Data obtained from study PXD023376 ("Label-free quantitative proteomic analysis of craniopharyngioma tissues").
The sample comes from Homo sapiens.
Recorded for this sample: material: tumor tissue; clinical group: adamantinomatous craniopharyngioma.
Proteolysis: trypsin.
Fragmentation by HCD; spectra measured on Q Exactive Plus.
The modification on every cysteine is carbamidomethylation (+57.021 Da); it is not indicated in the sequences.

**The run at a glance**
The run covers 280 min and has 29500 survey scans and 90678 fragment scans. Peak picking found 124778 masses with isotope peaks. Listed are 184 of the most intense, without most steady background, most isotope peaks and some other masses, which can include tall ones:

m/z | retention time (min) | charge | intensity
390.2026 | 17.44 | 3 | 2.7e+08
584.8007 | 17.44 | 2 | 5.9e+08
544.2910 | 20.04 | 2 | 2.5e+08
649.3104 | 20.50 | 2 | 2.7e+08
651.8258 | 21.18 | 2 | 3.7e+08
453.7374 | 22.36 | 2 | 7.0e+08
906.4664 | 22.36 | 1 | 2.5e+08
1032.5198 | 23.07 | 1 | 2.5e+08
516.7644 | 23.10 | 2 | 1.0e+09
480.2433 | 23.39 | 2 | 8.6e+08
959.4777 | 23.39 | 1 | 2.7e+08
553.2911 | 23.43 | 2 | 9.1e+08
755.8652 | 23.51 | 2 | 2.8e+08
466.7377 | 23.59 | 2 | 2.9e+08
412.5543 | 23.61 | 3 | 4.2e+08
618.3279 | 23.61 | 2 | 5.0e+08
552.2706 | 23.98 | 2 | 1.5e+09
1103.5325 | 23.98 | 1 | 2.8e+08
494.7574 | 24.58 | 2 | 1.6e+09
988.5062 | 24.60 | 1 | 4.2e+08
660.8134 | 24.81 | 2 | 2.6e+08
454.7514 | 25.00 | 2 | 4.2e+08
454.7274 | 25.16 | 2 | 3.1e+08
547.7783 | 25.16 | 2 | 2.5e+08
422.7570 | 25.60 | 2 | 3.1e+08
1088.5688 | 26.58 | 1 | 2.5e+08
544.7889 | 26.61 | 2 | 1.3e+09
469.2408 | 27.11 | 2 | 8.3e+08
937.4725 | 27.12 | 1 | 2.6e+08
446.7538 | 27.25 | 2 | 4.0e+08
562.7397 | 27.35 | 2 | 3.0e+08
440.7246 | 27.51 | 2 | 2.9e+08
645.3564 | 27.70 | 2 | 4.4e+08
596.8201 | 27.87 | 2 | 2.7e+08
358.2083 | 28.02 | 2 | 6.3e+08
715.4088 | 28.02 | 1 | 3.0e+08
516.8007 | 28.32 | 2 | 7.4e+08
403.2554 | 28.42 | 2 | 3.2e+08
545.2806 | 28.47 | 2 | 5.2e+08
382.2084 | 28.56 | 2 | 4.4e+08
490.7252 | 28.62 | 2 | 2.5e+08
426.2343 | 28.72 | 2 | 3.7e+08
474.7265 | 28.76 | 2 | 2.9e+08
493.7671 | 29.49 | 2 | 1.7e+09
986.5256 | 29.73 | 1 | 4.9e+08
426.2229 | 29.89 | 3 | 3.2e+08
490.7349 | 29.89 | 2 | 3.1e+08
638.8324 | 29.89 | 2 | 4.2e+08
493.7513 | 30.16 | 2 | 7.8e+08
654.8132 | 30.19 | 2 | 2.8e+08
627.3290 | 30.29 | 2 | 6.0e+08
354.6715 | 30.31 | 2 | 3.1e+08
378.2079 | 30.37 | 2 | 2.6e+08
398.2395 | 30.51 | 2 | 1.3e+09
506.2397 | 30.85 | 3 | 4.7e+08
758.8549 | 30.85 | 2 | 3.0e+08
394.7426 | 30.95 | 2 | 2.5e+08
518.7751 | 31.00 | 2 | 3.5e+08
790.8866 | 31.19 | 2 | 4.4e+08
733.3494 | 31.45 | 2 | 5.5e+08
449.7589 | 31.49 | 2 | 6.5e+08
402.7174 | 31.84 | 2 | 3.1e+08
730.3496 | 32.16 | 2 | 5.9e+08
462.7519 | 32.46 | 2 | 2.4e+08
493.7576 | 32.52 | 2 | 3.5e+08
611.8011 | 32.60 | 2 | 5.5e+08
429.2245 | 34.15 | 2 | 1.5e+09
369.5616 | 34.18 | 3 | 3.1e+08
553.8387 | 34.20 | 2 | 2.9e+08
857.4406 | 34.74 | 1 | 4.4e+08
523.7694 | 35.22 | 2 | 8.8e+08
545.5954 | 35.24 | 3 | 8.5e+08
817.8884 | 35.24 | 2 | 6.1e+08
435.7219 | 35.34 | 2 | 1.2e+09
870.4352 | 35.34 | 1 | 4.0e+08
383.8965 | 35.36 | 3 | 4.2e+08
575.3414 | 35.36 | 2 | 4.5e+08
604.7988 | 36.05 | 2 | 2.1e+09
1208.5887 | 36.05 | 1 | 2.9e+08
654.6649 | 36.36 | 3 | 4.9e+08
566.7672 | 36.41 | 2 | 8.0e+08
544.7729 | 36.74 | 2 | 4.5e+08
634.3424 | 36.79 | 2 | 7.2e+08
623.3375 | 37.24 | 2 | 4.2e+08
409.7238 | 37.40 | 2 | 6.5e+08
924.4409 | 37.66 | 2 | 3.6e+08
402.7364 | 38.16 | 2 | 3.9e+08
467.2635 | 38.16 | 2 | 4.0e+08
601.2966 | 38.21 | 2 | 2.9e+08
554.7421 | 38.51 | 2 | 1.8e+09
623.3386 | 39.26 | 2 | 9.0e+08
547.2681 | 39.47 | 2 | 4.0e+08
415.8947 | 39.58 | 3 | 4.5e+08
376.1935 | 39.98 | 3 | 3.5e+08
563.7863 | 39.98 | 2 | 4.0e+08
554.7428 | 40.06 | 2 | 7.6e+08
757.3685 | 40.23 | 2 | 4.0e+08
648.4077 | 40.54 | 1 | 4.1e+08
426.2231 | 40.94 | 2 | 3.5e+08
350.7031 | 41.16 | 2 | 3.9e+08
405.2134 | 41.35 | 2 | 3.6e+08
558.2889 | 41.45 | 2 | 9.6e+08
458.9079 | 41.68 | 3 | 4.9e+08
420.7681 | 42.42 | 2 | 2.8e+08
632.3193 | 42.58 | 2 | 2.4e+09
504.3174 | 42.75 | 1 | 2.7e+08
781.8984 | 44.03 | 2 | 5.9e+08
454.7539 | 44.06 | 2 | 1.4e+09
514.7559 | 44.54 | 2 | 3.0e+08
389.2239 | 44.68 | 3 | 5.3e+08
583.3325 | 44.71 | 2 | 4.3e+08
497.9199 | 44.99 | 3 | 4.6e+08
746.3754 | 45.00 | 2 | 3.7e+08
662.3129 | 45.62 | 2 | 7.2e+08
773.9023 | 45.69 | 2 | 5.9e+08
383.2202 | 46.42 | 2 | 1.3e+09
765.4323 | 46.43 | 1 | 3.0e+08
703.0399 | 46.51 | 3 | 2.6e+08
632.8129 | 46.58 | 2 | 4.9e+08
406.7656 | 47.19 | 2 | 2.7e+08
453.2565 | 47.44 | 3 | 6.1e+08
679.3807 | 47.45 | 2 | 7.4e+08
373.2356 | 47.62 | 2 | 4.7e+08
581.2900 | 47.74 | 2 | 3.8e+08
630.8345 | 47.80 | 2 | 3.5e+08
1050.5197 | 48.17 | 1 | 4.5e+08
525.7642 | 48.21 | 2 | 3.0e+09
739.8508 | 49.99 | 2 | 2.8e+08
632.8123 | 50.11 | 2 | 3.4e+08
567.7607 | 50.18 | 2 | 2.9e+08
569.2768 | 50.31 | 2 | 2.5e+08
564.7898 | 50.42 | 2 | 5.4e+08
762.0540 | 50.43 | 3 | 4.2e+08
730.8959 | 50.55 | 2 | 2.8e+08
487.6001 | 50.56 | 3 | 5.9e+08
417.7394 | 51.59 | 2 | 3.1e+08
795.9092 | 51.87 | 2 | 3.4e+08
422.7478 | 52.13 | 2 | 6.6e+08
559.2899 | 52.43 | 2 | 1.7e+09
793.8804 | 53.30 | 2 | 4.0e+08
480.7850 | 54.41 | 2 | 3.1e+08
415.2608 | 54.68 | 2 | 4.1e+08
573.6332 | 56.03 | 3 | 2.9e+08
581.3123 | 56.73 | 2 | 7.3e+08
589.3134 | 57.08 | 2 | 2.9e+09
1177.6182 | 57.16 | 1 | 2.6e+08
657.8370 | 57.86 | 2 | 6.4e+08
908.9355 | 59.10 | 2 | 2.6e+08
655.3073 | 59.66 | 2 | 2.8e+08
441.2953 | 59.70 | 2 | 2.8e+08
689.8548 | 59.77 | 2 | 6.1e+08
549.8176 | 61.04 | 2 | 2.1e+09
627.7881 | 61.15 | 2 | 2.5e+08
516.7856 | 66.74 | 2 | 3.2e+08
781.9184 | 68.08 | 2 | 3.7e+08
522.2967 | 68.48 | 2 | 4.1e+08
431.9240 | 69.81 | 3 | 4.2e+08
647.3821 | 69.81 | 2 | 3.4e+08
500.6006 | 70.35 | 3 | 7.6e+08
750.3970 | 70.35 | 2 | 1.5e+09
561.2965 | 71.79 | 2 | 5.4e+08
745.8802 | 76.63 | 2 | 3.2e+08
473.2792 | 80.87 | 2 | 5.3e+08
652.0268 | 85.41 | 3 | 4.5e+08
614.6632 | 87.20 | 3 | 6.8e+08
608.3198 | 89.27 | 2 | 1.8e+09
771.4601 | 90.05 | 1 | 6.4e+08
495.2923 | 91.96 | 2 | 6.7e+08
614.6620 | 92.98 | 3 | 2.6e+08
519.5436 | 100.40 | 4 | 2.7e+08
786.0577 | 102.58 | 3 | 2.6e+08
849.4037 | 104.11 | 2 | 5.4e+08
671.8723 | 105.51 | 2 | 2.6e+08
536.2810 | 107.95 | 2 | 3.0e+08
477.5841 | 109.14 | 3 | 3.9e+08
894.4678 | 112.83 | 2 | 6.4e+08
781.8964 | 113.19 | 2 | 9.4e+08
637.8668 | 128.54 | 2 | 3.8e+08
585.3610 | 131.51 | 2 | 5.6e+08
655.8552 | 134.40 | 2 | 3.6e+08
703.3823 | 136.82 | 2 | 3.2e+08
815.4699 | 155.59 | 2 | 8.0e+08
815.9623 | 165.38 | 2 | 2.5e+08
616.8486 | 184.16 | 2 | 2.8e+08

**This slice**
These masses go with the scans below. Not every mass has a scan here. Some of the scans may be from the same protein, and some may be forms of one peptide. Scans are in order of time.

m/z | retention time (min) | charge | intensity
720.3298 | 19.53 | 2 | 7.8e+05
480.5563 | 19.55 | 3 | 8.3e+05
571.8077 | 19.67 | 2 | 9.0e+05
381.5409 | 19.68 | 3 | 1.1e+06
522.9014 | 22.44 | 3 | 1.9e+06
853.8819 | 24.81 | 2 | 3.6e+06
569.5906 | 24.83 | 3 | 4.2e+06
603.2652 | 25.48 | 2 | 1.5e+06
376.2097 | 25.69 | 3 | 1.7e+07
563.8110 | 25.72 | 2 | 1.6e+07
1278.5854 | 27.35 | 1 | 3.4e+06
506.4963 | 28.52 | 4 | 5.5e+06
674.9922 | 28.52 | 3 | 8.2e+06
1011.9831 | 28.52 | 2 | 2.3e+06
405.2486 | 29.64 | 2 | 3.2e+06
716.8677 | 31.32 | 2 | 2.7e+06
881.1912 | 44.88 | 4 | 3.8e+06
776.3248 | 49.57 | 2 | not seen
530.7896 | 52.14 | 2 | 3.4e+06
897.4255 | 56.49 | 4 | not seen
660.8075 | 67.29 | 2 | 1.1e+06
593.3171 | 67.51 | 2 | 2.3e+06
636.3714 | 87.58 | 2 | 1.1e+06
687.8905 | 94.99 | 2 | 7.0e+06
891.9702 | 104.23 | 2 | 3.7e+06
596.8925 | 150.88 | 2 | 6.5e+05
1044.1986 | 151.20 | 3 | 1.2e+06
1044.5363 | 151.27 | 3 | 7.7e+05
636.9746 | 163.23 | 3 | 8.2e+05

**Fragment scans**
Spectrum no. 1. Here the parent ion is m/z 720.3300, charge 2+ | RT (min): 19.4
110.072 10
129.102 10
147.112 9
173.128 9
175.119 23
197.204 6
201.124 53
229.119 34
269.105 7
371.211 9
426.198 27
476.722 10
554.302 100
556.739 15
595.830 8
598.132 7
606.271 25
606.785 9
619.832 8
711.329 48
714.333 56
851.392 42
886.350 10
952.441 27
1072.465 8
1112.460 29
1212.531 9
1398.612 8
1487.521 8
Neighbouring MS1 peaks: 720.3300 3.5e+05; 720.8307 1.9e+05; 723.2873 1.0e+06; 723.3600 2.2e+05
Rank 1: EVVCTHCPPGQR (0.99)
From: Laminin subunit gamma-3 (LAMC3, Q9Y6N6)
Peak annotations: imm. H at 110.07 | y1 at 175.12 | a2 at 201.12 | b2 at 229.12 | y7^2+ at 426.20 | y8^2+ at 476.72 | y5 at 554.30 | y9^2+ at 556.74 | y10^2+ at 606.27 | precursor-H2O^2+ at 711.33 | y6 at 714.33 | y7 at 851.39 | b7 at 886.35 | y8 at 952.44 | y9 at 1112.46

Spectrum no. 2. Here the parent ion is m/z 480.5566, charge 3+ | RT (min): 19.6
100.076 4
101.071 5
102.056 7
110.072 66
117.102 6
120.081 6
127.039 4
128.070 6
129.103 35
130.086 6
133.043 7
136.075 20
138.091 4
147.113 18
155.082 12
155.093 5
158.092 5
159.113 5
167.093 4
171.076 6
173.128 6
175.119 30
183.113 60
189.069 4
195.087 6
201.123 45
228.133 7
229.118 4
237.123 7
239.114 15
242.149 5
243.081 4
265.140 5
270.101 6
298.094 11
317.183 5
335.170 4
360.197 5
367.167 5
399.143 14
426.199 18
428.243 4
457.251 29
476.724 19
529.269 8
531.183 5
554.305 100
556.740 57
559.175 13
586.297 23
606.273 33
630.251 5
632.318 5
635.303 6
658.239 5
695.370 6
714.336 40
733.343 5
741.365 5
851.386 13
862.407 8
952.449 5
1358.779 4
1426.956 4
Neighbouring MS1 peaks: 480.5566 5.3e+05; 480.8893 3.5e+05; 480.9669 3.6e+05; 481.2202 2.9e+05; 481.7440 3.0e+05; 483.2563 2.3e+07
The same neutral mass as scan 1, in a different charge state and at about the same time. The peaks in common include scan 1's y5, y6, y7, y7^2+, y8, y8^2+, y9^2+ and y10^2+.
Rank 1: EVVCTHCPPGQR (0.99)
From: Laminin subunit gamma-3 (LAMC3, Q9Y6N6)
Peak annotations: imm. Q at 101.07 | a1 at 102.06 | imm. H at 110.07 | imm. C(cam) at 133.04 | internal PG at 155.08 | y1-NH3 at 158.09 | y1 at 175.12 | a2 at 201.12 | b2 at 229.12 | internal TH at 239.11 | internal HC-CO at 270.10 | internal HC at 298.09 | y3 at 360.20 | internal CTH at 399.14 | y7^2+ at 426.20 | y4 at 457.25 | y8^2+ at 476.72 | y5 at 554.31 | y9^2+ at 556.74 | internal CTHC at 559.18 | y10^2+ at 606.27 | y6 at 714.34 | y7 at 851.39 | y8 at 952.45

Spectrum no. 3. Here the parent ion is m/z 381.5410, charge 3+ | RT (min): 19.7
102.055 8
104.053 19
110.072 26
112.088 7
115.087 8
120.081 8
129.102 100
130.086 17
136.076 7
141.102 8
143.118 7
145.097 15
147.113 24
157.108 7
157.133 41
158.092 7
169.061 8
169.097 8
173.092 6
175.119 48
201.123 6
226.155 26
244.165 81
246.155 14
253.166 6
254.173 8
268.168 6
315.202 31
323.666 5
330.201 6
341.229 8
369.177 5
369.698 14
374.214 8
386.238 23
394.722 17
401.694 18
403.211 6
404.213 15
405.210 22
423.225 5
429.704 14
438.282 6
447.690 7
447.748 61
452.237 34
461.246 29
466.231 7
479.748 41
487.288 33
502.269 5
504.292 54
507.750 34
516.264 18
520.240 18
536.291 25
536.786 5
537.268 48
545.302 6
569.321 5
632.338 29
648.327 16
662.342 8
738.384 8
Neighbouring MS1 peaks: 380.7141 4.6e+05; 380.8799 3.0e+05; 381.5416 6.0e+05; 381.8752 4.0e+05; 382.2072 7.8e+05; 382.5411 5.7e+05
Rank 1: ALRPPM(ox)SQAR (0.99)
From: Calcyphosin (CAPS, Q13938)
Peak annotations: imm. M at 104.05 | imm. R-NH3 at 112.09 | y1-H2O at 157.11 | a2 at 157.13 | y1-NH3 at 158.09 | y1 at 175.12 | y2 at 246.16 | b5^2+ at 268.17 | b3 at 341.23 | y7-CH4SO^2+ at 369.70 | y3 at 374.21 | y7^2+ at 401.69 | b4 at 438.28 | y8-CH4SO^2+ at 447.75 | y4 at 461.25 | y8^2+ at 479.75 | y9-CH4SO^2+ at 504.29 | y9^2+ at 536.29 | y7-CH4SO at 738.38

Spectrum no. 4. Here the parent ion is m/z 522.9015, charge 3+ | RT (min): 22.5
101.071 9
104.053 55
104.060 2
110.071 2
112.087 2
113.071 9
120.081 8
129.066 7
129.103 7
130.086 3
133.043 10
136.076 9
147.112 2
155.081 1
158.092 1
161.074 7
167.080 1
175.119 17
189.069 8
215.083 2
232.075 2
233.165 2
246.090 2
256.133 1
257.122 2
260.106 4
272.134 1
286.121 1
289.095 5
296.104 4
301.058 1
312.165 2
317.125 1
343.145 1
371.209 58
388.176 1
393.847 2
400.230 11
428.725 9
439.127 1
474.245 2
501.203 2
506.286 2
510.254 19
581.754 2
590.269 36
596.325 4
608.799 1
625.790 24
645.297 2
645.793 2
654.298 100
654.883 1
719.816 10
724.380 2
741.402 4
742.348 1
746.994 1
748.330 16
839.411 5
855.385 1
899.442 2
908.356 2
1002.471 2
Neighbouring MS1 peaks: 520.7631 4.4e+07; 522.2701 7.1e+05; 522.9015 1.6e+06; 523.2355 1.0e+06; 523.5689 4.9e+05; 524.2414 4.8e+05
Rank 1: AGMGACYDGAGRPQR (0.99)
From: Laminin subunit gamma-3 (LAMC3, Q9Y6N6)
Peak annotations: a2 at 101.07 | imm. M at 104.05 | imm. R-NH3 at 112.09 | b2 at 129.07 | imm. C(cam) at 133.04 | imm. Y at 136.08 | y1-NH3 at 158.09 | internal GM-CO at 161.07 | y1 at 175.12 | internal GM at 189.07 | internal AC at 232.08 | internal GMG at 246.09 | b3 at 260.11 | internal GAC at 289.10 | b4 at 317.13 | y7^2+ at 371.21 | y3 at 400.23 | y8^2+ at 428.73 | internal CYD at 439.13 | y9^2+ at 510.25 | y10-NH3^2+ at 581.75 | y10^2+ at 590.27 | y5-NH3 at 596.33 | y11^2+ at 625.79 | y12-H2O^2+ at 645.30 | y12-H2O^2+ isotope at 645.79 | y12^2+ at 654.30 | y13^2+ at 719.82 | y7-NH3 at 724.38 | y14^2+ at 748.33 | y8-NH3 at 839.41 | y9-NH3 at 1002.47

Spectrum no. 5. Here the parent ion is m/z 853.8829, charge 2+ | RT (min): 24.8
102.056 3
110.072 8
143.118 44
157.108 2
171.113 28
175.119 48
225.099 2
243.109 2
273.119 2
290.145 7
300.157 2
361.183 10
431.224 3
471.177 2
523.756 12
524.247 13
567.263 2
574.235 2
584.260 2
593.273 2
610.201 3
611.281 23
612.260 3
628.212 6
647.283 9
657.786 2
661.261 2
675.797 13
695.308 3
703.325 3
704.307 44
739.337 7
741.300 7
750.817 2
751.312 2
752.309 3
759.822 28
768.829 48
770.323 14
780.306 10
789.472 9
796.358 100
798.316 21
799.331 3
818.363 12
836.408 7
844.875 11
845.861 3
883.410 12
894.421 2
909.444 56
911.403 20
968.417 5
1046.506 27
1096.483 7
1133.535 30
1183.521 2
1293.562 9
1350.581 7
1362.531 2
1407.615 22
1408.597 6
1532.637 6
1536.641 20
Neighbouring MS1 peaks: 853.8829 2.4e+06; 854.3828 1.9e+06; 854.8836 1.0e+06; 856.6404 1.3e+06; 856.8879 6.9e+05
Rank 1: AVEGGCSHLGQSYADR (0.99)
From: Collagen alpha-1(III) chain (COL3A1, P02461)
Peak annotations: imm. E at 102.06 | imm. H at 110.07 | a2 at 143.12 | y1-H2O at 157.11 | b2 at 171.11 | y1 at 175.12 | internal SH at 225.10 | y2-NH3 at 273.12 | y2 at 290.15 | b3 at 300.16 | y3 at 361.18 | y9^2+ at 523.76 | y4 at 524.25 | y10^2+ at 567.26 | b6 at 574.24 | y5-H2O at 593.27 | y5 at 611.28 | y11^2+ at 647.28 | b7 at 661.26 | y12^2+ at 675.80 | y13-H2O^2+ at 695.31 | y13^2+ at 704.31 | y6 at 739.34 | y14-H2O^2+ at 759.82 | y14^2+ at 768.83 | a8 at 770.32 | b8-H2O at 780.31 | y7 at 796.36 | b8 at 798.32 | y15^2+ at 818.36 | precursor-H2O^2+ at 844.88 | a9 at 883.41 | y8 at 909.44 | b9 at 911.40 | b10 at 968.42 | y9 at 1046.51 | b11 at 1096.48 | y10 at 1133.54 | b12 at 1183.52 | y11 at 1293.56 | y12 at 1350.58 | y13 at 1407.62 | b15 at 1532.64 | y14 at 1536.64

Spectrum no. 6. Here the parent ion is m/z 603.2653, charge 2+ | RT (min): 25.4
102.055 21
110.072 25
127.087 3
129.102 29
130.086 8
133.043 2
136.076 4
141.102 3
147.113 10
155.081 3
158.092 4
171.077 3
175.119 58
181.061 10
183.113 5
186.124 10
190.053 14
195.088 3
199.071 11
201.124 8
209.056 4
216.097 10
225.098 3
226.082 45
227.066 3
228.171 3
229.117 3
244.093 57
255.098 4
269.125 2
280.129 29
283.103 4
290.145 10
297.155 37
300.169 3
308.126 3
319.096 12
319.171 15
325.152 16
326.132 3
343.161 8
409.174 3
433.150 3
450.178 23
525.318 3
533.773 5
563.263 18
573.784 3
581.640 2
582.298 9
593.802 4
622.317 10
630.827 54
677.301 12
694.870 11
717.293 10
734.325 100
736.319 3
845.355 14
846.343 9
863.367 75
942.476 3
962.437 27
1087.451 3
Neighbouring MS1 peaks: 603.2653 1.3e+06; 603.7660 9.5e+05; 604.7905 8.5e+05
Rank 1: ENVEGNLCDR (0.99)
From: Laminin subunit gamma-3 (LAMC3, Q9Y6N6)
Peak annotations: a1 at 102.06 | imm. C(cam) at 133.04 | y1-NH3 at 158.09 | y1 at 175.12 | internal VE-CO at 201.12 | a2 at 216.10 | b2-H2O at 226.08 | b2-NH3 at 227.07 | internal VE at 229.12 | b2 at 244.09 | y2 at 290.15 | b3-H2O at 325.15 | b3-NH3 at 326.13 | b3 at 343.16 | y3-NH3 at 433.15 | y3 at 450.18 | y4 at 563.26 | y5 at 677.30 | y6-NH3 at 717.29 | y6 at 734.33 | y7-H2O at 845.36 | y7-NH3 at 846.34 | y7 at 863.37 | y8 at 962.44

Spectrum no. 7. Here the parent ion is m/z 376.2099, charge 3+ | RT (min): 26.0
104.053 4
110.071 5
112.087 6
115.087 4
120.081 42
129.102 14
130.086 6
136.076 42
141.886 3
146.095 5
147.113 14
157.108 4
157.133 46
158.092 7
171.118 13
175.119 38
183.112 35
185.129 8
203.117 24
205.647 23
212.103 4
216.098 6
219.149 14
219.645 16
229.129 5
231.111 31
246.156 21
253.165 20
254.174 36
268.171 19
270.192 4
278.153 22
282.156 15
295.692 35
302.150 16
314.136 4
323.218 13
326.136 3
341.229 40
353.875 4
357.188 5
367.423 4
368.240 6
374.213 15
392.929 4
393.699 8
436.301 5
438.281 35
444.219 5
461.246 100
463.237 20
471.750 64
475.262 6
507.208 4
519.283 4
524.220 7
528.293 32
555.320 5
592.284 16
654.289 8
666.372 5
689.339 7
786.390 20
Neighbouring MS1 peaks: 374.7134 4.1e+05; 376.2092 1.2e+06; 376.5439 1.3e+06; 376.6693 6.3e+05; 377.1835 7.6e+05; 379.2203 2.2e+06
Relative to scan 3, this peptide measures about 15.99 Da lighter. Shared peaks include scan 3's b3, b4, b5^2+, y1, y2, y3 and y4. Shifted by that mass, divided by the ion's charge: scan 3's y7^2+ to 393.70, y8^2+ to 471.75, y9^2+ to 528.29.
Rank 1: ALRPPMSQAR (0.99)
From: Calcyphosin (CAPS, Q13938)
Peak annotations: imm. M at 104.05 | imm. R-NH3 at 112.09 | y1-H2O at 157.11 | a2 at 157.13 | y1-NH3 at 158.09 | b3^2+ at 171.12 | y1 at 175.12 | b2 at 185.13 | internal SQ at 216.10 | b4^2+ at 219.65 | y2-NH3 at 229.13 | y2 at 246.16 | b5^2+ at 268.17 | internal LR at 270.19 | b3-H2O at 323.22 | b3 at 341.23 | y3-NH3 at 357.19 | y3 at 374.21 | y7^2+ at 393.70 | b4 at 438.28 | y4-NH3 at 444.22 | y4 at 461.25 | y8-NH3^2+ at 463.24 | y8^2+ at 471.75 | y9-H2O^2+ at 519.28 | y9^2+ at 528.29 | y5 at 592.28 | b6 at 666.37 | y6 at 689.34 | y7 at 786.39

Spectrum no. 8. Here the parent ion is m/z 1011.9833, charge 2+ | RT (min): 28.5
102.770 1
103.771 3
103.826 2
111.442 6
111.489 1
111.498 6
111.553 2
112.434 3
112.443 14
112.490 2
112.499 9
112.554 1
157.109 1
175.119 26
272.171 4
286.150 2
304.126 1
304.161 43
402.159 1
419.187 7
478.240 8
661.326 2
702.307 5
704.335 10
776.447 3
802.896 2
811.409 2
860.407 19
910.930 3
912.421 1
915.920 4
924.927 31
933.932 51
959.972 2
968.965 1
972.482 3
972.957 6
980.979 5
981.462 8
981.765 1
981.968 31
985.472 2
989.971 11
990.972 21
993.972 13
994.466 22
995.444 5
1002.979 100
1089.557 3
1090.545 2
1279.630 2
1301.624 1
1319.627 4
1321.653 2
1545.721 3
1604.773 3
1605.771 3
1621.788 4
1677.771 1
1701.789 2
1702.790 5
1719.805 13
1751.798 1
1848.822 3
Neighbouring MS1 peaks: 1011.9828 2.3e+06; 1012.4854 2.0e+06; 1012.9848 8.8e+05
Rank 1: TYGRPEGQYLRPGEDER (0.90)
From: Laminin subunit gamma-3 (LAMC3, Q9Y6N6)
Peak annotations: y1-H2O at 157.11 | y1 at 175.12 | y2-H2O at 286.15 | b3-H2O at 304.13 | y2 at 304.16 | y3-NH3 at 402.16 | y3 at 419.19 | b4 at 478.24 | b11^2+ at 661.33 | y6 at 702.31 | b6 at 704.34 | b14^2+ at 802.90 | b15^2+ at 860.41 | b16-H2O^2+ at 915.92 | b16^2+ at 924.93 | precursor-H2O^2+ at 1002.98 | y11-H2O at 1301.62 | y11 at 1319.63 | b11 at 1321.65 | y13 at 1545.72 | b14 at 1604.77 | b14 isotope at 1605.77 | b15-H2O at 1701.79 | b15-NH3 at 1702.79 | b15 at 1719.81 | b16 at 1848.82

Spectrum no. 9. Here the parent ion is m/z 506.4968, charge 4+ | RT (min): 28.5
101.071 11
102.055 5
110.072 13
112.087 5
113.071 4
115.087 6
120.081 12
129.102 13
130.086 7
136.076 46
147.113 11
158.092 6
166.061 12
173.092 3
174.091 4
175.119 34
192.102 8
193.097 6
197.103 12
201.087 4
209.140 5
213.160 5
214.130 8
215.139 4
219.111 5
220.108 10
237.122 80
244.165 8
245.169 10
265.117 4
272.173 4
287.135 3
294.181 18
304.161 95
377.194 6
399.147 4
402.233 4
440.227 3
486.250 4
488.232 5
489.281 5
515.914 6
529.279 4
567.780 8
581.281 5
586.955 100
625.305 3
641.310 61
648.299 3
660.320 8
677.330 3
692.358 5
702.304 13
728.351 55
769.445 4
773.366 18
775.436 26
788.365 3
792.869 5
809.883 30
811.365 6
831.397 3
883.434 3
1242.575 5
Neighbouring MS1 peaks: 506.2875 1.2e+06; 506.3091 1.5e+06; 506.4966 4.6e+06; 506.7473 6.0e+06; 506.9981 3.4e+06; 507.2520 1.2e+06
Same neutral mass as scan 8, at another charge and at about the same time. Recurring here: scan 8's y1, y2 and y6.
Rank 1: TYGRPEGQYLRPGEDER (0.99)
From: Laminin subunit gamma-3 (LAMC3, Q9Y6N6)
Peak annotations: imm. Q at 101.07 | imm. E at 102.06 | imm. R-NH3 at 112.09 | imm. Y at 136.08 | y1-NH3 at 158.09 | y1 at 175.12 | internal GR at 214.13 | a2 at 237.12 | b2 at 265.12 | y2-NH3 at 287.14 | y2 at 304.16 | internal YGR at 377.19 | internal PGED at 399.15 | internal GRPE at 440.23 | y8^2+ at 486.25 | y13^3+ at 515.91 | y9^2+ at 567.78 | y15^3+ at 586.96 | y16^3+ at 641.31 | y11^2+ at 660.32 | y6 at 702.30 | y13^2+ at 773.37

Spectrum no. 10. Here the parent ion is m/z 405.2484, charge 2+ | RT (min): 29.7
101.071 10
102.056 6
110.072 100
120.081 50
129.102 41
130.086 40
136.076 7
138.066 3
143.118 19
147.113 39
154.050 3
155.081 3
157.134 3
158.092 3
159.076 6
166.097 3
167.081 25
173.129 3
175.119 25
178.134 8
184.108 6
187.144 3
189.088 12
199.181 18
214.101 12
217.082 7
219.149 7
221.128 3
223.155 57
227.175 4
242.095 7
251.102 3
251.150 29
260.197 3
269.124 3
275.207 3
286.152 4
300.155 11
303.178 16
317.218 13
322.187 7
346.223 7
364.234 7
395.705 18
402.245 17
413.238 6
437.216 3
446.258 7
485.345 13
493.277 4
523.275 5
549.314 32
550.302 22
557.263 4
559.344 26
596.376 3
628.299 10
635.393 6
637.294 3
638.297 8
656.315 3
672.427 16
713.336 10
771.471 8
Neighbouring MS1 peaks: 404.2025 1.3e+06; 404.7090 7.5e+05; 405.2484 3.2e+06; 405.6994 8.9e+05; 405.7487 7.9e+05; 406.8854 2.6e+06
Rank 1: HIIEGLK (0.99)
From: Voltage-gated potassium channel subunit beta-2 (KCNAB2, Q13303) (or a close relative)
Peak annotations: imm. E at 102.06 | imm. H at 110.07 | y1-H2O at 129.10 | y1-NH3 at 130.09 | y1 at 147.11 | internal II-CO at 199.18 | a2 at 223.16 | internal II at 227.18 | b2 at 251.15 | y2 at 260.20 | internal IEG at 300.16 | y3 at 317.22 | b3-H2O at 346.22 | b3 at 364.23 | internal IIEG at 413.24 | y4 at 446.26 | b4 at 493.28 | b5 at 550.30 | y5 at 559.34 | y6 at 672.43

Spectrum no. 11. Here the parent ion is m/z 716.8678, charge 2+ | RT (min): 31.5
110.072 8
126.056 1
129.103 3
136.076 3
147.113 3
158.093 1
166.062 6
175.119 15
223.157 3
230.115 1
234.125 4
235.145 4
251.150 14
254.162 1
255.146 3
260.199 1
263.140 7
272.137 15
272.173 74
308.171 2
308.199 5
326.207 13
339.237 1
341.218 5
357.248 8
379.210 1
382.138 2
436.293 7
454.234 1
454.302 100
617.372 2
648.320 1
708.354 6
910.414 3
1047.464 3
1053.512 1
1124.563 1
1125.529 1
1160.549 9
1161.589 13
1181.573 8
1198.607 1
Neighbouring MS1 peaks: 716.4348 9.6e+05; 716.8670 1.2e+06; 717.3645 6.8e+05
Rank 1: LHGAWTLHEDPR at M+1 (0.65)
From: Calpain-5 (CAPN5, O15484), if the peptide is right
Peak annotations: imm. H at 110.07 | y1-NH3 at 158.09 | y1 at 175.12 | a2 at 223.16 | b2 at 251.15 | y2-H2O at 254.16 | y2-NH3 at 255.15 | y2 at 272.17 | b3 at 308.17 | b4 at 379.21 | internal HED at 382.14 | b6-H2O at 648.32 | y8 at 1053.51 | y9 at 1124.56 | b10 at 1160.55 | y10 at 1181.57

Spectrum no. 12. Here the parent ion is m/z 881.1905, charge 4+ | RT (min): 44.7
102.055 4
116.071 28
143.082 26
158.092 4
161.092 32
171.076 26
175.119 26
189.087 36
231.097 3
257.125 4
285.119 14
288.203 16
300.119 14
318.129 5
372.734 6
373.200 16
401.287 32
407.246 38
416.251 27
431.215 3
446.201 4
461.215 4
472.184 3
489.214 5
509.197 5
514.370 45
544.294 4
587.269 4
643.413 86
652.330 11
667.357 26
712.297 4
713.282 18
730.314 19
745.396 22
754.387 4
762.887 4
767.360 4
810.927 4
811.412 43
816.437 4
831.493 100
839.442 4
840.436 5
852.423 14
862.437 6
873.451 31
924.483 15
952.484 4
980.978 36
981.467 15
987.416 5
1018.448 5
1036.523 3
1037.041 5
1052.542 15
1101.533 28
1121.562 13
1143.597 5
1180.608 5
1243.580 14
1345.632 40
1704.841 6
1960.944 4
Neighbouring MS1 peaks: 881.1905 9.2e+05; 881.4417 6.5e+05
Rank 1: GAAGIKGHRGFPGNP(ox)GAP(ox)GSP(ox)GPAGQQGAIGSP(ox)GPAGPR (0.25); else GAAGIKGHRGFP(ox)GNPGAP(ox)GSP(ox)GPAGQQGAIGSP(ox)GPAGPR (0.05)
The peaks do not settle the modification site.
From: Collagen alpha-1(III) chain (COL3A1, P02461), if the peptide is right
Peak annotations, assuming the first: y1-NH3 at 158.09 | y1 at 175.12 | b4 at 257.13 | internal GNP(ox) at 285.12 | b14-NH3^2+ at 652.33 | y7 at 667.36 | y8 at 754.39 | y9 at 811.41 | y19^2+ at 852.42 | y10 at 924.48 | b32^3+ at 952.48 | y22^2+ at 980.98 | y12 at 1052.54 | y25^2+ at 1101.53 | y13 at 1180.61 | y22 at 1960.94

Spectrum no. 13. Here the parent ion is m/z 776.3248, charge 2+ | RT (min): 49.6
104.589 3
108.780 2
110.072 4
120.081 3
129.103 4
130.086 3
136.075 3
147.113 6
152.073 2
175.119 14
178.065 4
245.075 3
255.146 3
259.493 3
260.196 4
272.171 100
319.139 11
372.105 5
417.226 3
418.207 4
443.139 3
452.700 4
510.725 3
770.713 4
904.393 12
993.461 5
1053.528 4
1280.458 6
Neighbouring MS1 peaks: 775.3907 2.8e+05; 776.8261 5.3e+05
Rank 1: not identified

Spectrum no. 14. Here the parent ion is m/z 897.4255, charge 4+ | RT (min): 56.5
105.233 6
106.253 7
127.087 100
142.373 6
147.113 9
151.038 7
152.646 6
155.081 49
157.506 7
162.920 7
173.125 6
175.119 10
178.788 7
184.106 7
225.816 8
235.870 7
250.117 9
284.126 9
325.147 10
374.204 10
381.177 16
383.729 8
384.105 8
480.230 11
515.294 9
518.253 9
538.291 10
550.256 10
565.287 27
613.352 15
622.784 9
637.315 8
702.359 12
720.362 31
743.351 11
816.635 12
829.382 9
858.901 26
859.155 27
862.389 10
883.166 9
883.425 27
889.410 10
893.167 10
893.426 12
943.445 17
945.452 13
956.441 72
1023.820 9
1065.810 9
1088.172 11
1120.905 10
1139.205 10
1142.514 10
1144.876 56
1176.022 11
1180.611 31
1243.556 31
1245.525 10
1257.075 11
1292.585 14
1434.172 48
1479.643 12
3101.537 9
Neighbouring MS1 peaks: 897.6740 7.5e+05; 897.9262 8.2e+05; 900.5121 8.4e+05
Rank 1: GPP(ox)GPQGLP(ox)GLAGTAGEP(ox)GRDGNPGSDGLP(ox)GRDGSP(ox)GGK (0.35)
From: Collagen alpha-1(III) chain (COL3A1, P02461), if the peptide is right
Peak annotations: a2 at 127.09 | y1 at 147.11 | b2 at 155.08 | b3-H2O at 250.12 | b4 at 325.15 | y4 at 374.20 | y10^2+ at 480.23 | y6 at 518.25 | b6 at 550.26 | y12^2+ at 565.29 | y13^2+ at 622.78 | b8-H2O at 702.36 | b8 at 720.36 | y16^2+ at 743.35 | y9-NH3 at 829.38 | y37^4+ at 858.90 | y37^4+ isotope at 859.16 | y38^4+ at 883.17 | precursor-NH3^4+ at 893.17 | y31^3+ at 956.44 | b33^3+ at 1023.82 | y35^3+ at 1088.17 | y24^2+ at 1142.51 | y37^3+ at 1144.88 | y27^2+ at 1257.08 | y28^2+ at 1292.59 | y31^2+ at 1434.17

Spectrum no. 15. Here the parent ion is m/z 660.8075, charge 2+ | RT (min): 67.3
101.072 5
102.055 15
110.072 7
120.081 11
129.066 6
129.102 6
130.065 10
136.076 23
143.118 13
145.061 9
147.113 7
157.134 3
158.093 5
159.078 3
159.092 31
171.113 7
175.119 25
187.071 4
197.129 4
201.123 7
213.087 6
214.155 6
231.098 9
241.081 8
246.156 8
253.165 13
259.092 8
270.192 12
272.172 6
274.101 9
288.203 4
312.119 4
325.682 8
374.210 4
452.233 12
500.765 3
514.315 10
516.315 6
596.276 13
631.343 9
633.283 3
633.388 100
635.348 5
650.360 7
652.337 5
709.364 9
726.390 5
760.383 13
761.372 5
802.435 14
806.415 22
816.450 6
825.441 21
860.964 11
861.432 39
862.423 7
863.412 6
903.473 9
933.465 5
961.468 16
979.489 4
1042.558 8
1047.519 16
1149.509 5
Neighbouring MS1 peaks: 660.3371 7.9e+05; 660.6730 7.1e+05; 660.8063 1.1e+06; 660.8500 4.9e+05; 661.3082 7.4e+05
Rank 1: SGEWTEDEVLR (0.99)
From: Calcyphosin (CAPS, Q13938)
Peak annotations: imm. E at 102.06 | b2 at 145.06 | y1-NH3 at 158.09 | imm. W at 159.09 | y1 at 175.12 | y2-H2O at 270.19 | b3 at 274.10 | y2 at 288.20 | y4 at 516.32 | y5 at 631.34 | y6 at 760.38 | y7 at 861.43 | y8 at 1047.52

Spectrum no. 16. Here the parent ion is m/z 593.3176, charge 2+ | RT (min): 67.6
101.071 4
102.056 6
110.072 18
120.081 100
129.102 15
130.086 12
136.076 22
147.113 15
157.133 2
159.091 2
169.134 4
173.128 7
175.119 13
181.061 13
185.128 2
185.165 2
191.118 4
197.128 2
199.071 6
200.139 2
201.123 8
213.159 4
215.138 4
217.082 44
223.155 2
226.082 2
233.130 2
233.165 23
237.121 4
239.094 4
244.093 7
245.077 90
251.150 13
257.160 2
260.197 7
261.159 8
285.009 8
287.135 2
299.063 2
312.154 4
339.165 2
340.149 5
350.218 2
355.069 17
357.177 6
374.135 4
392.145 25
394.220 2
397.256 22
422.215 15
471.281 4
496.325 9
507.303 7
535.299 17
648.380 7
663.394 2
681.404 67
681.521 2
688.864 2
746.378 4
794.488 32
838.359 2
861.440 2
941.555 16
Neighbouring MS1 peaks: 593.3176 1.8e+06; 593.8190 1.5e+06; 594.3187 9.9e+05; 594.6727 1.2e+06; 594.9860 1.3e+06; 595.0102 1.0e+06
Rank 1: DEFLGQVHLK (0.99)
From: Calpain-5 (CAPN5, O15484)
Peak annotations: imm. Q at 101.07 | imm. E at 102.06 | imm. H at 110.07 | imm. F at 120.08 | y1-H2O at 129.10 | y1-NH3 at 130.09 | y1 at 147.11 | a2 at 217.08 | internal HL-CO at 223.16 | internal FL-CO at 233.17 | b2 at 245.08 | internal HL at 251.15 | y2 at 260.20 | internal FL at 261.16 | internal VHL at 350.22 | b3-H2O at 374.14 | b3 at 392.15 | y3 at 397.26 | internal GQVH at 422.22 | y8^2+ at 471.28 | y4 at 496.33 | y6 at 681.40 | y7 at 794.49 | y8 at 941.56

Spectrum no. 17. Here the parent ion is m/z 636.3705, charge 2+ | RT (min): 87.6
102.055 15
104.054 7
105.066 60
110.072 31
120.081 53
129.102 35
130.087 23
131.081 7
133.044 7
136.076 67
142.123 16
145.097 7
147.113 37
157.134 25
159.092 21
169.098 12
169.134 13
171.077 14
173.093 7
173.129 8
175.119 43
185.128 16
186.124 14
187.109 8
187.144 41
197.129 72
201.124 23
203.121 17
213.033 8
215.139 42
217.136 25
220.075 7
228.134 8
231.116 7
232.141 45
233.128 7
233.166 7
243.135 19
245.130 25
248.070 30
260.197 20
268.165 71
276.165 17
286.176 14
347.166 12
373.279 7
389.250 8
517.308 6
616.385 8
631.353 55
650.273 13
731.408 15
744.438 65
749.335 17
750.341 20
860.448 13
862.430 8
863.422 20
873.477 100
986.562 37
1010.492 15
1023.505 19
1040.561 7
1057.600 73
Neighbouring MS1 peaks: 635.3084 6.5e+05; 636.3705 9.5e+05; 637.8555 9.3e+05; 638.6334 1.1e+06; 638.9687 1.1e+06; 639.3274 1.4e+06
Rank 1: LTALEINQITR (0.99)
From: WD repeat-containing protein 35 (WDR35, Q9P2L0)
Peak annotations: imm. E at 102.06 | internal TA-CO at 145.10 | internal AL-CO at 157.13 | internal TA at 173.09 | y1 at 175.12 | internal AL at 185.13 | a2 at 187.14 | b2-H2O at 197.13 | b2 at 215.14 | internal IN at 228.13 | internal LE at 243.14 | b3-H2O at 268.17 | y2 at 276.17 | b3 at 286.18 | y3 at 389.25 | y4 at 517.31 | y5 at 631.35 | y6 at 744.44 | y7 at 873.48 | y8 at 986.56 | y9 at 1057.60

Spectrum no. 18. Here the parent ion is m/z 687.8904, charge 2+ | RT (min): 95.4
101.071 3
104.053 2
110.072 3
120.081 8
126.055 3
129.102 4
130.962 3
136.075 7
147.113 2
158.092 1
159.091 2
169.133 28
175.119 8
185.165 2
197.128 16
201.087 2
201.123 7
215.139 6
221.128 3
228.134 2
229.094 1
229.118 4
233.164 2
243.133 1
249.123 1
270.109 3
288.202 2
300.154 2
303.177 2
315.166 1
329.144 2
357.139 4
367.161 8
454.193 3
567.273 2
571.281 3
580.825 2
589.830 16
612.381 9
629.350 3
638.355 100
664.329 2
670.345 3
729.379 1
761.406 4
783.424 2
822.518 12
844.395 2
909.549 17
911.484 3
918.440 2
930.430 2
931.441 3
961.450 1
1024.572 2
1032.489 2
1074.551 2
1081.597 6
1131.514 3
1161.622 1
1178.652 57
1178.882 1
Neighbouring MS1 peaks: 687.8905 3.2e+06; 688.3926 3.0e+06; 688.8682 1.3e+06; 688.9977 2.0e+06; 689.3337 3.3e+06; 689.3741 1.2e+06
Rank 1: VPPGDSPLPVQLR (0.99)
From: Laminin subunit gamma-3 (LAMC3, Q9Y6N6)
Peak annotations: imm. Q at 101.07 | y1-NH3 at 158.09 | a2 at 169.13 | y1 at 175.12 | b2 at 197.13 | internal VQ at 228.13 | internal PGD at 270.11 | y2 at 288.20 | internal PGDS at 357.14 | internal PPGD at 367.16 | internal PPGDS at 454.19 | internal PGDSPL at 567.27 | y11-H2O^2+ at 580.83 | y11^2+ at 589.83 | y5 at 612.38 | y12-H2O^2+ at 629.35 | y12^2+ at 638.36 | y7 at 822.52 | y8 at 909.55 | y9 at 1024.57 | y10 at 1081.60 | y11-NH3 at 1161.62 | y11 at 1178.65

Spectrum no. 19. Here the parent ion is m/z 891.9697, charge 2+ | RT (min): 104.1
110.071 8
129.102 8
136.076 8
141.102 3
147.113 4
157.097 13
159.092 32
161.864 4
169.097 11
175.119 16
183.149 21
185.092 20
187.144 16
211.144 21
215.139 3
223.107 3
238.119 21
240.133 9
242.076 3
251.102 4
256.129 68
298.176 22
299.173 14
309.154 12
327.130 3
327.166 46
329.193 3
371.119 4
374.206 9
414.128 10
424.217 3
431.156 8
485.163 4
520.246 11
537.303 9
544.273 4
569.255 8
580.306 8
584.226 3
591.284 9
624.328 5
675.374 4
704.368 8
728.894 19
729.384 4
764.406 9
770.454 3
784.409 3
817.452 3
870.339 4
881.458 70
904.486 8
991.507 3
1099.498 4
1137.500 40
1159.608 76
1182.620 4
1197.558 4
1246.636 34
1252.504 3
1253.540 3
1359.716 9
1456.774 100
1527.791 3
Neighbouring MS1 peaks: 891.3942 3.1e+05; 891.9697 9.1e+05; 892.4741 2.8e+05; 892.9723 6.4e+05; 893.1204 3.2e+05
Rank 1: SPAAPLSPASSLLAGGSGSR (0.99)
From: Corticoliberin (CRH, P06850)
Peak annotations: internal PA-CO at 141.10 | a2 at 157.10 | internal PA at 169.10 | y1 at 175.12 | internal PL-CO at 183.15 | b2 at 185.09 | internal PL at 211.14 | b3-H2O at 238.12 | internal PAA at 240.13 | b3 at 256.13 | internal PLS at 298.18 | a4 at 299.17 | b4-H2O at 309.15 | b4 at 327.17 | b5 at 424.22 | y6 at 520.25 | b6 at 537.30 | y13^2+ at 580.31 | y7 at 591.28 | b7 at 624.33 | y8 at 704.37 | y16^2+ at 728.89 | y17^2+ at 764.41 | y9 at 817.45 | y10 at 904.49 | y11 at 991.51 | y13 at 1159.61 | y14 at 1246.64 | y15 at 1359.72 | y16 at 1456.77

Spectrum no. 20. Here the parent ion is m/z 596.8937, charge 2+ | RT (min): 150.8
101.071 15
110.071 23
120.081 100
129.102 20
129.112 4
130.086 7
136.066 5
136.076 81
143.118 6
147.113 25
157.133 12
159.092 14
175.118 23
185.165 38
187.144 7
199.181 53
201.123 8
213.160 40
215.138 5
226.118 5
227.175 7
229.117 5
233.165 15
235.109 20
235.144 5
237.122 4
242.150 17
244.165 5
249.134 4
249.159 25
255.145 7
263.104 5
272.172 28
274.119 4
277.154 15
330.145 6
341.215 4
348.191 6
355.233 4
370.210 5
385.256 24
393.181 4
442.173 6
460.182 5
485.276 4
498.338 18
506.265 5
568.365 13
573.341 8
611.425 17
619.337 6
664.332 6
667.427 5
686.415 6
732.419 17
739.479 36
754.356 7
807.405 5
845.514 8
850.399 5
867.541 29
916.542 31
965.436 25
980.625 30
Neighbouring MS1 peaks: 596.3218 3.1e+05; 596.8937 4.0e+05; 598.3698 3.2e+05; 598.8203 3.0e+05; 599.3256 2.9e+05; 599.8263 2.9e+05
Rank 1: VLLQQLLLPR (0.99)
From: Corticoliberin (CRH, P06850)
Peak annotations: imm. Q at 101.07 | imm. R at 129.11 | y1 at 175.12 | a2 at 185.17 | b2 at 213.16 | y2-NH3 at 255.15 | y2 at 272.17 | internal LLQ at 355.23 | internal LQQ at 370.21 | y3 at 385.26 | y4 at 498.34 | y5 at 611.43 | y6 at 739.48 | y7 at 867.54 | y8 at 980.63
Likely co-fragmented peptide: YLALLETLTR (2+, m/z 596.85): b2 at 277.15 | b3 at 348.19 | y5 at 619.34 | y7 at 845.51 | y8 at 916.54

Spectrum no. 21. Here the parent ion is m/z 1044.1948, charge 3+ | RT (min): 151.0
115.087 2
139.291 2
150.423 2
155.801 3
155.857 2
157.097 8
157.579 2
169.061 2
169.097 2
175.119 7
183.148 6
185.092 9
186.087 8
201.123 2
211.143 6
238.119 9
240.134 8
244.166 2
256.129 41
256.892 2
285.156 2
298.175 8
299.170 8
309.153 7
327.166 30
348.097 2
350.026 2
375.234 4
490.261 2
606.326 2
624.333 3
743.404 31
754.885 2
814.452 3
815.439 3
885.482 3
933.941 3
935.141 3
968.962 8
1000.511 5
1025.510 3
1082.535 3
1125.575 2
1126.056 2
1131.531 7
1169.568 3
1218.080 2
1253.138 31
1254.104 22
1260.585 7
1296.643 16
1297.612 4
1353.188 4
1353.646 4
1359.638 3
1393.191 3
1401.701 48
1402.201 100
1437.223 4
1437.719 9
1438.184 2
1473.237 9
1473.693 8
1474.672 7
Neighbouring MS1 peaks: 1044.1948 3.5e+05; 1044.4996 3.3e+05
Rank 1: SPAAPLSPASSLLAGGSGSRPSPEQATANFFR at M+2 (0.85)
From: Corticoliberin (CRH, P06850)
Peak annotations: a2 at 157.10 | internal PA at 169.10 | y1 at 175.12 | internal PL-CO at 183.15 | b2 at 185.09 | internal AN at 186.09 | internal LS at 201.12 | internal PL at 211.14 | b3-H2O at 238.12 | internal PAA at 240.13 | b3 at 256.13 | internal PLS at 298.18 | a4 at 299.17 | b4-H2O at 309.15 | b4 at 327.17 | b7-H2O at 606.33 | b7 at 624.33 | y19^2+ at 968.96 | y20^2+ at 1025.51 | y22^2+ at 1125.58 | y25^2+ at 1253.14 | y26^2+ at 1296.64 | y27^2+ at 1353.19 | y28-NH3^2+ at 1393.19 | y28^2+ at 1401.70 | y28^2+ isotope at 1402.20 | y29^2+ at 1437.22 | y29^2+ isotope at 1437.72

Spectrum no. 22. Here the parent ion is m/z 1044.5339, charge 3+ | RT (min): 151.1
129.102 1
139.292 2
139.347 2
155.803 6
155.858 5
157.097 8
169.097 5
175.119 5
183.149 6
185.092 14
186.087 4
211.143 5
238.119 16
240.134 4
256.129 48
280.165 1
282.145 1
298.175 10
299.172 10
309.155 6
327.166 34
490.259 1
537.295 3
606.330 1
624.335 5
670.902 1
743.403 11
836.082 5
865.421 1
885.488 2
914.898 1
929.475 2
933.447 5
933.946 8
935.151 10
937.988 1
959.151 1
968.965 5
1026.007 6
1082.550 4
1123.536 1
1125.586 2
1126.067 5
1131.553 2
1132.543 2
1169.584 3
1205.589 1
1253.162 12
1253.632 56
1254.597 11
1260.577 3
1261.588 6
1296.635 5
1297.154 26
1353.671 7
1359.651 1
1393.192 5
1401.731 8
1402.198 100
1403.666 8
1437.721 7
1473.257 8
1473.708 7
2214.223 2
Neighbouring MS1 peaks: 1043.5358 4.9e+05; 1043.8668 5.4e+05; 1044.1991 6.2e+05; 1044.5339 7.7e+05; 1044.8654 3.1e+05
Rank 1: SPAAPLSPASSLLAGGSGSRPSPEQATAN(deam)FFR at M+2 (0.60); else SPAAPLSPASSLLAGGSGSRPSPEQ(deam)ATANFFR at M+2 (0.25)
From: Corticoliberin (CRH, P06850)
Peak annotations, assuming the first: a2 at 157.10 | internal PA at 169.10 | y1 at 175.12 | internal PL-CO at 183.15 | b2 at 185.09 | internal AGG at 186.09 | internal PL at 211.14 | b3-H2O at 238.12 | internal PAA at 240.13 | b3 at 256.13 | internal PLS-H2O at 280.17 | internal PSP at 282.15 | internal PLS at 298.18 | a4 at 299.17 | b4-H2O at 309.16 | b4 at 327.17 | b6 at 537.30 | b7-H2O at 606.33 | b7 at 624.34 | y18^2+ at 933.95 | y20^2+ at 1026.01 | y21^2+ at 1082.55 | y22^2+ at 1126.07 | y23^2+ at 1169.58 | y25^2+ at 1253.63 | y26^2+ at 1297.15 | y27^2+ at 1353.67 | y28-H2O^2+ at 1393.19 | y28^2+ at 1402.20 | y29^2+ at 1437.72 | y30^2+ at 1473.26

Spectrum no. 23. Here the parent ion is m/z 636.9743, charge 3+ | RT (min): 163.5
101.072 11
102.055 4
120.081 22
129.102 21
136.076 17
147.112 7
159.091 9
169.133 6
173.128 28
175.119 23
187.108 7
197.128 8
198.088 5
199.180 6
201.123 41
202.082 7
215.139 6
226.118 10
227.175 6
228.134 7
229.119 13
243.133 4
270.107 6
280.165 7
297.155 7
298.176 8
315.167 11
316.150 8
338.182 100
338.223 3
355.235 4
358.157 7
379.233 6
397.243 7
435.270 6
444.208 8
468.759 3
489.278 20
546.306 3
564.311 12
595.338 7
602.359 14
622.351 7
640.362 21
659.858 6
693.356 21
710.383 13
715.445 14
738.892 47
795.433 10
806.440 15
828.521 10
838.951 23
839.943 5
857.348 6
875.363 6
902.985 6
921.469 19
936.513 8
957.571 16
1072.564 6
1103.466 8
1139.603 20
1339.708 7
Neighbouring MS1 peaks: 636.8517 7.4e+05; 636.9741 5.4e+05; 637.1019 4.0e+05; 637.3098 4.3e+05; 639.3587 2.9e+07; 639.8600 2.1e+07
Rank 1: WDRN(deam)GSGTLDLEEFLR (0.80)
From: Calcyphosin (CAPS, Q13938), if the peptide is right
Peak annotations: imm. E at 102.06 | imm. F at 120.08 | imm. W at 159.09 | y1 at 175.12 | internal GSG at 202.08 | internal DLE at 358.16 | y3 at 435.27 | y4-H2O at 546.31 | y4 at 564.31 | y5 at 693.36 | y6 at 806.44 | b8-H2O at 857.35 | b8 at 875.36 | y7 at 921.47 | b10 at 1103.47

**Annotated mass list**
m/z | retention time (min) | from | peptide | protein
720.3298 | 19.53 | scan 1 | EVVCTHCPPGQR | LAMC3
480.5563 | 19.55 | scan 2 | EVVCTHCPPGQR | LAMC3
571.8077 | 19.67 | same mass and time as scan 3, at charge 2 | ALRPPM(ox)SQAR | CAPS
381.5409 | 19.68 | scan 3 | ALRPPM(ox)SQAR | CAPS
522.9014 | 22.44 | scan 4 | AGMGACYDGAGRPQR | LAMC3
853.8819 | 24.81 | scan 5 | AVEGGCSHLGQSYADR | COL3A1
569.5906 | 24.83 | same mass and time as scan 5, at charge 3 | AVEGGCSHLGQSYADR | COL3A1
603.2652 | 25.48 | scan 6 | ENVEGNLCDR | LAMC3
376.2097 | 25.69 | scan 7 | ALRPPMSQAR | CAPS
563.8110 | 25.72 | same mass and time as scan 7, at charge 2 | ALRPPMSQAR | CAPS
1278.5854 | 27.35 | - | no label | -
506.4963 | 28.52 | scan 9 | TYGRPEGQYLRPGEDER | LAMC3
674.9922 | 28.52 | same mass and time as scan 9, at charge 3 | TYGRPEGQYLRPGEDER | LAMC3
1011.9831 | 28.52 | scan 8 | TYGRPEGQYLRPGEDER | LAMC3
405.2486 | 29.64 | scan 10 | HIIEGLK | KCNAB2 (or a close relative)
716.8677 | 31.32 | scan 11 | LHGAWTLHEDPR at M+1 (uncertain) | CAPN5, if the peptide is right
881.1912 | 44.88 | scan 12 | GAAGIKGHRGFPGNP(ox)GAP(ox)GSP(ox)GPAGQQGAIGSP(ox)GPAGPR (only a guess) | COL3A1, if the peptide is right
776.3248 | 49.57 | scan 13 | no label | -
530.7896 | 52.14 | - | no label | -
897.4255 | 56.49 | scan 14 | GPP(ox)GPQGLP(ox)GLAGTAGEP(ox)GRDGNPGSDGLP(ox)GRDGSP(ox)GGK (only a guess) | COL3A1, if the peptide is right
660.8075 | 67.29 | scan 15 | SGEWTEDEVLR | CAPS
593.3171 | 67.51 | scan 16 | DEFLGQVHLK | CAPN5
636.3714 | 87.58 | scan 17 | LTALEINQITR | WDR35
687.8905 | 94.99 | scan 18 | VPPGDSPLPVQLR | LAMC3
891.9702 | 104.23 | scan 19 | SPAAPLSPASSLLAGGSGSR | CRH
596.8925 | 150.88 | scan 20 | VLLQQLLLPR | CRH
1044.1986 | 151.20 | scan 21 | SPAAPLSPASSLLAGGSGSRPSPEQATANFFR at M+2 | CRH
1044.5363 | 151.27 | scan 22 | SPAAPLSPASSLLAGGSGSRPSPEQATAN(deam)FFR at M+2 (uncertain) | CRH
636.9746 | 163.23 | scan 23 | WDRN(deam)GSGTLDLEEFLR (uncertain) | CAPS, if the peptide is right

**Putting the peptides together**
- Scans 1, 2, 4, 6, 8, 9 and 18: 5 peptides of Laminin subunit gamma-3 (LAMC3, Q9Y6N6). These scans cover residues 20-34, 170-186, 452-461, 564-576 and 771-782 of its 1575 residues.
- Scans 3, 7 and 15: 2 peptides of Calcyphosin (CAPS, Q13938). These scans cover residues 171-180 and 218-228 of its 275 residues. Scan 23 may belong here too.
- Scans 19, 20, 21 and 22: 3 peptides of Corticoliberin (CRH, P06850). These scans cover residues 82-123 of its 196 residues.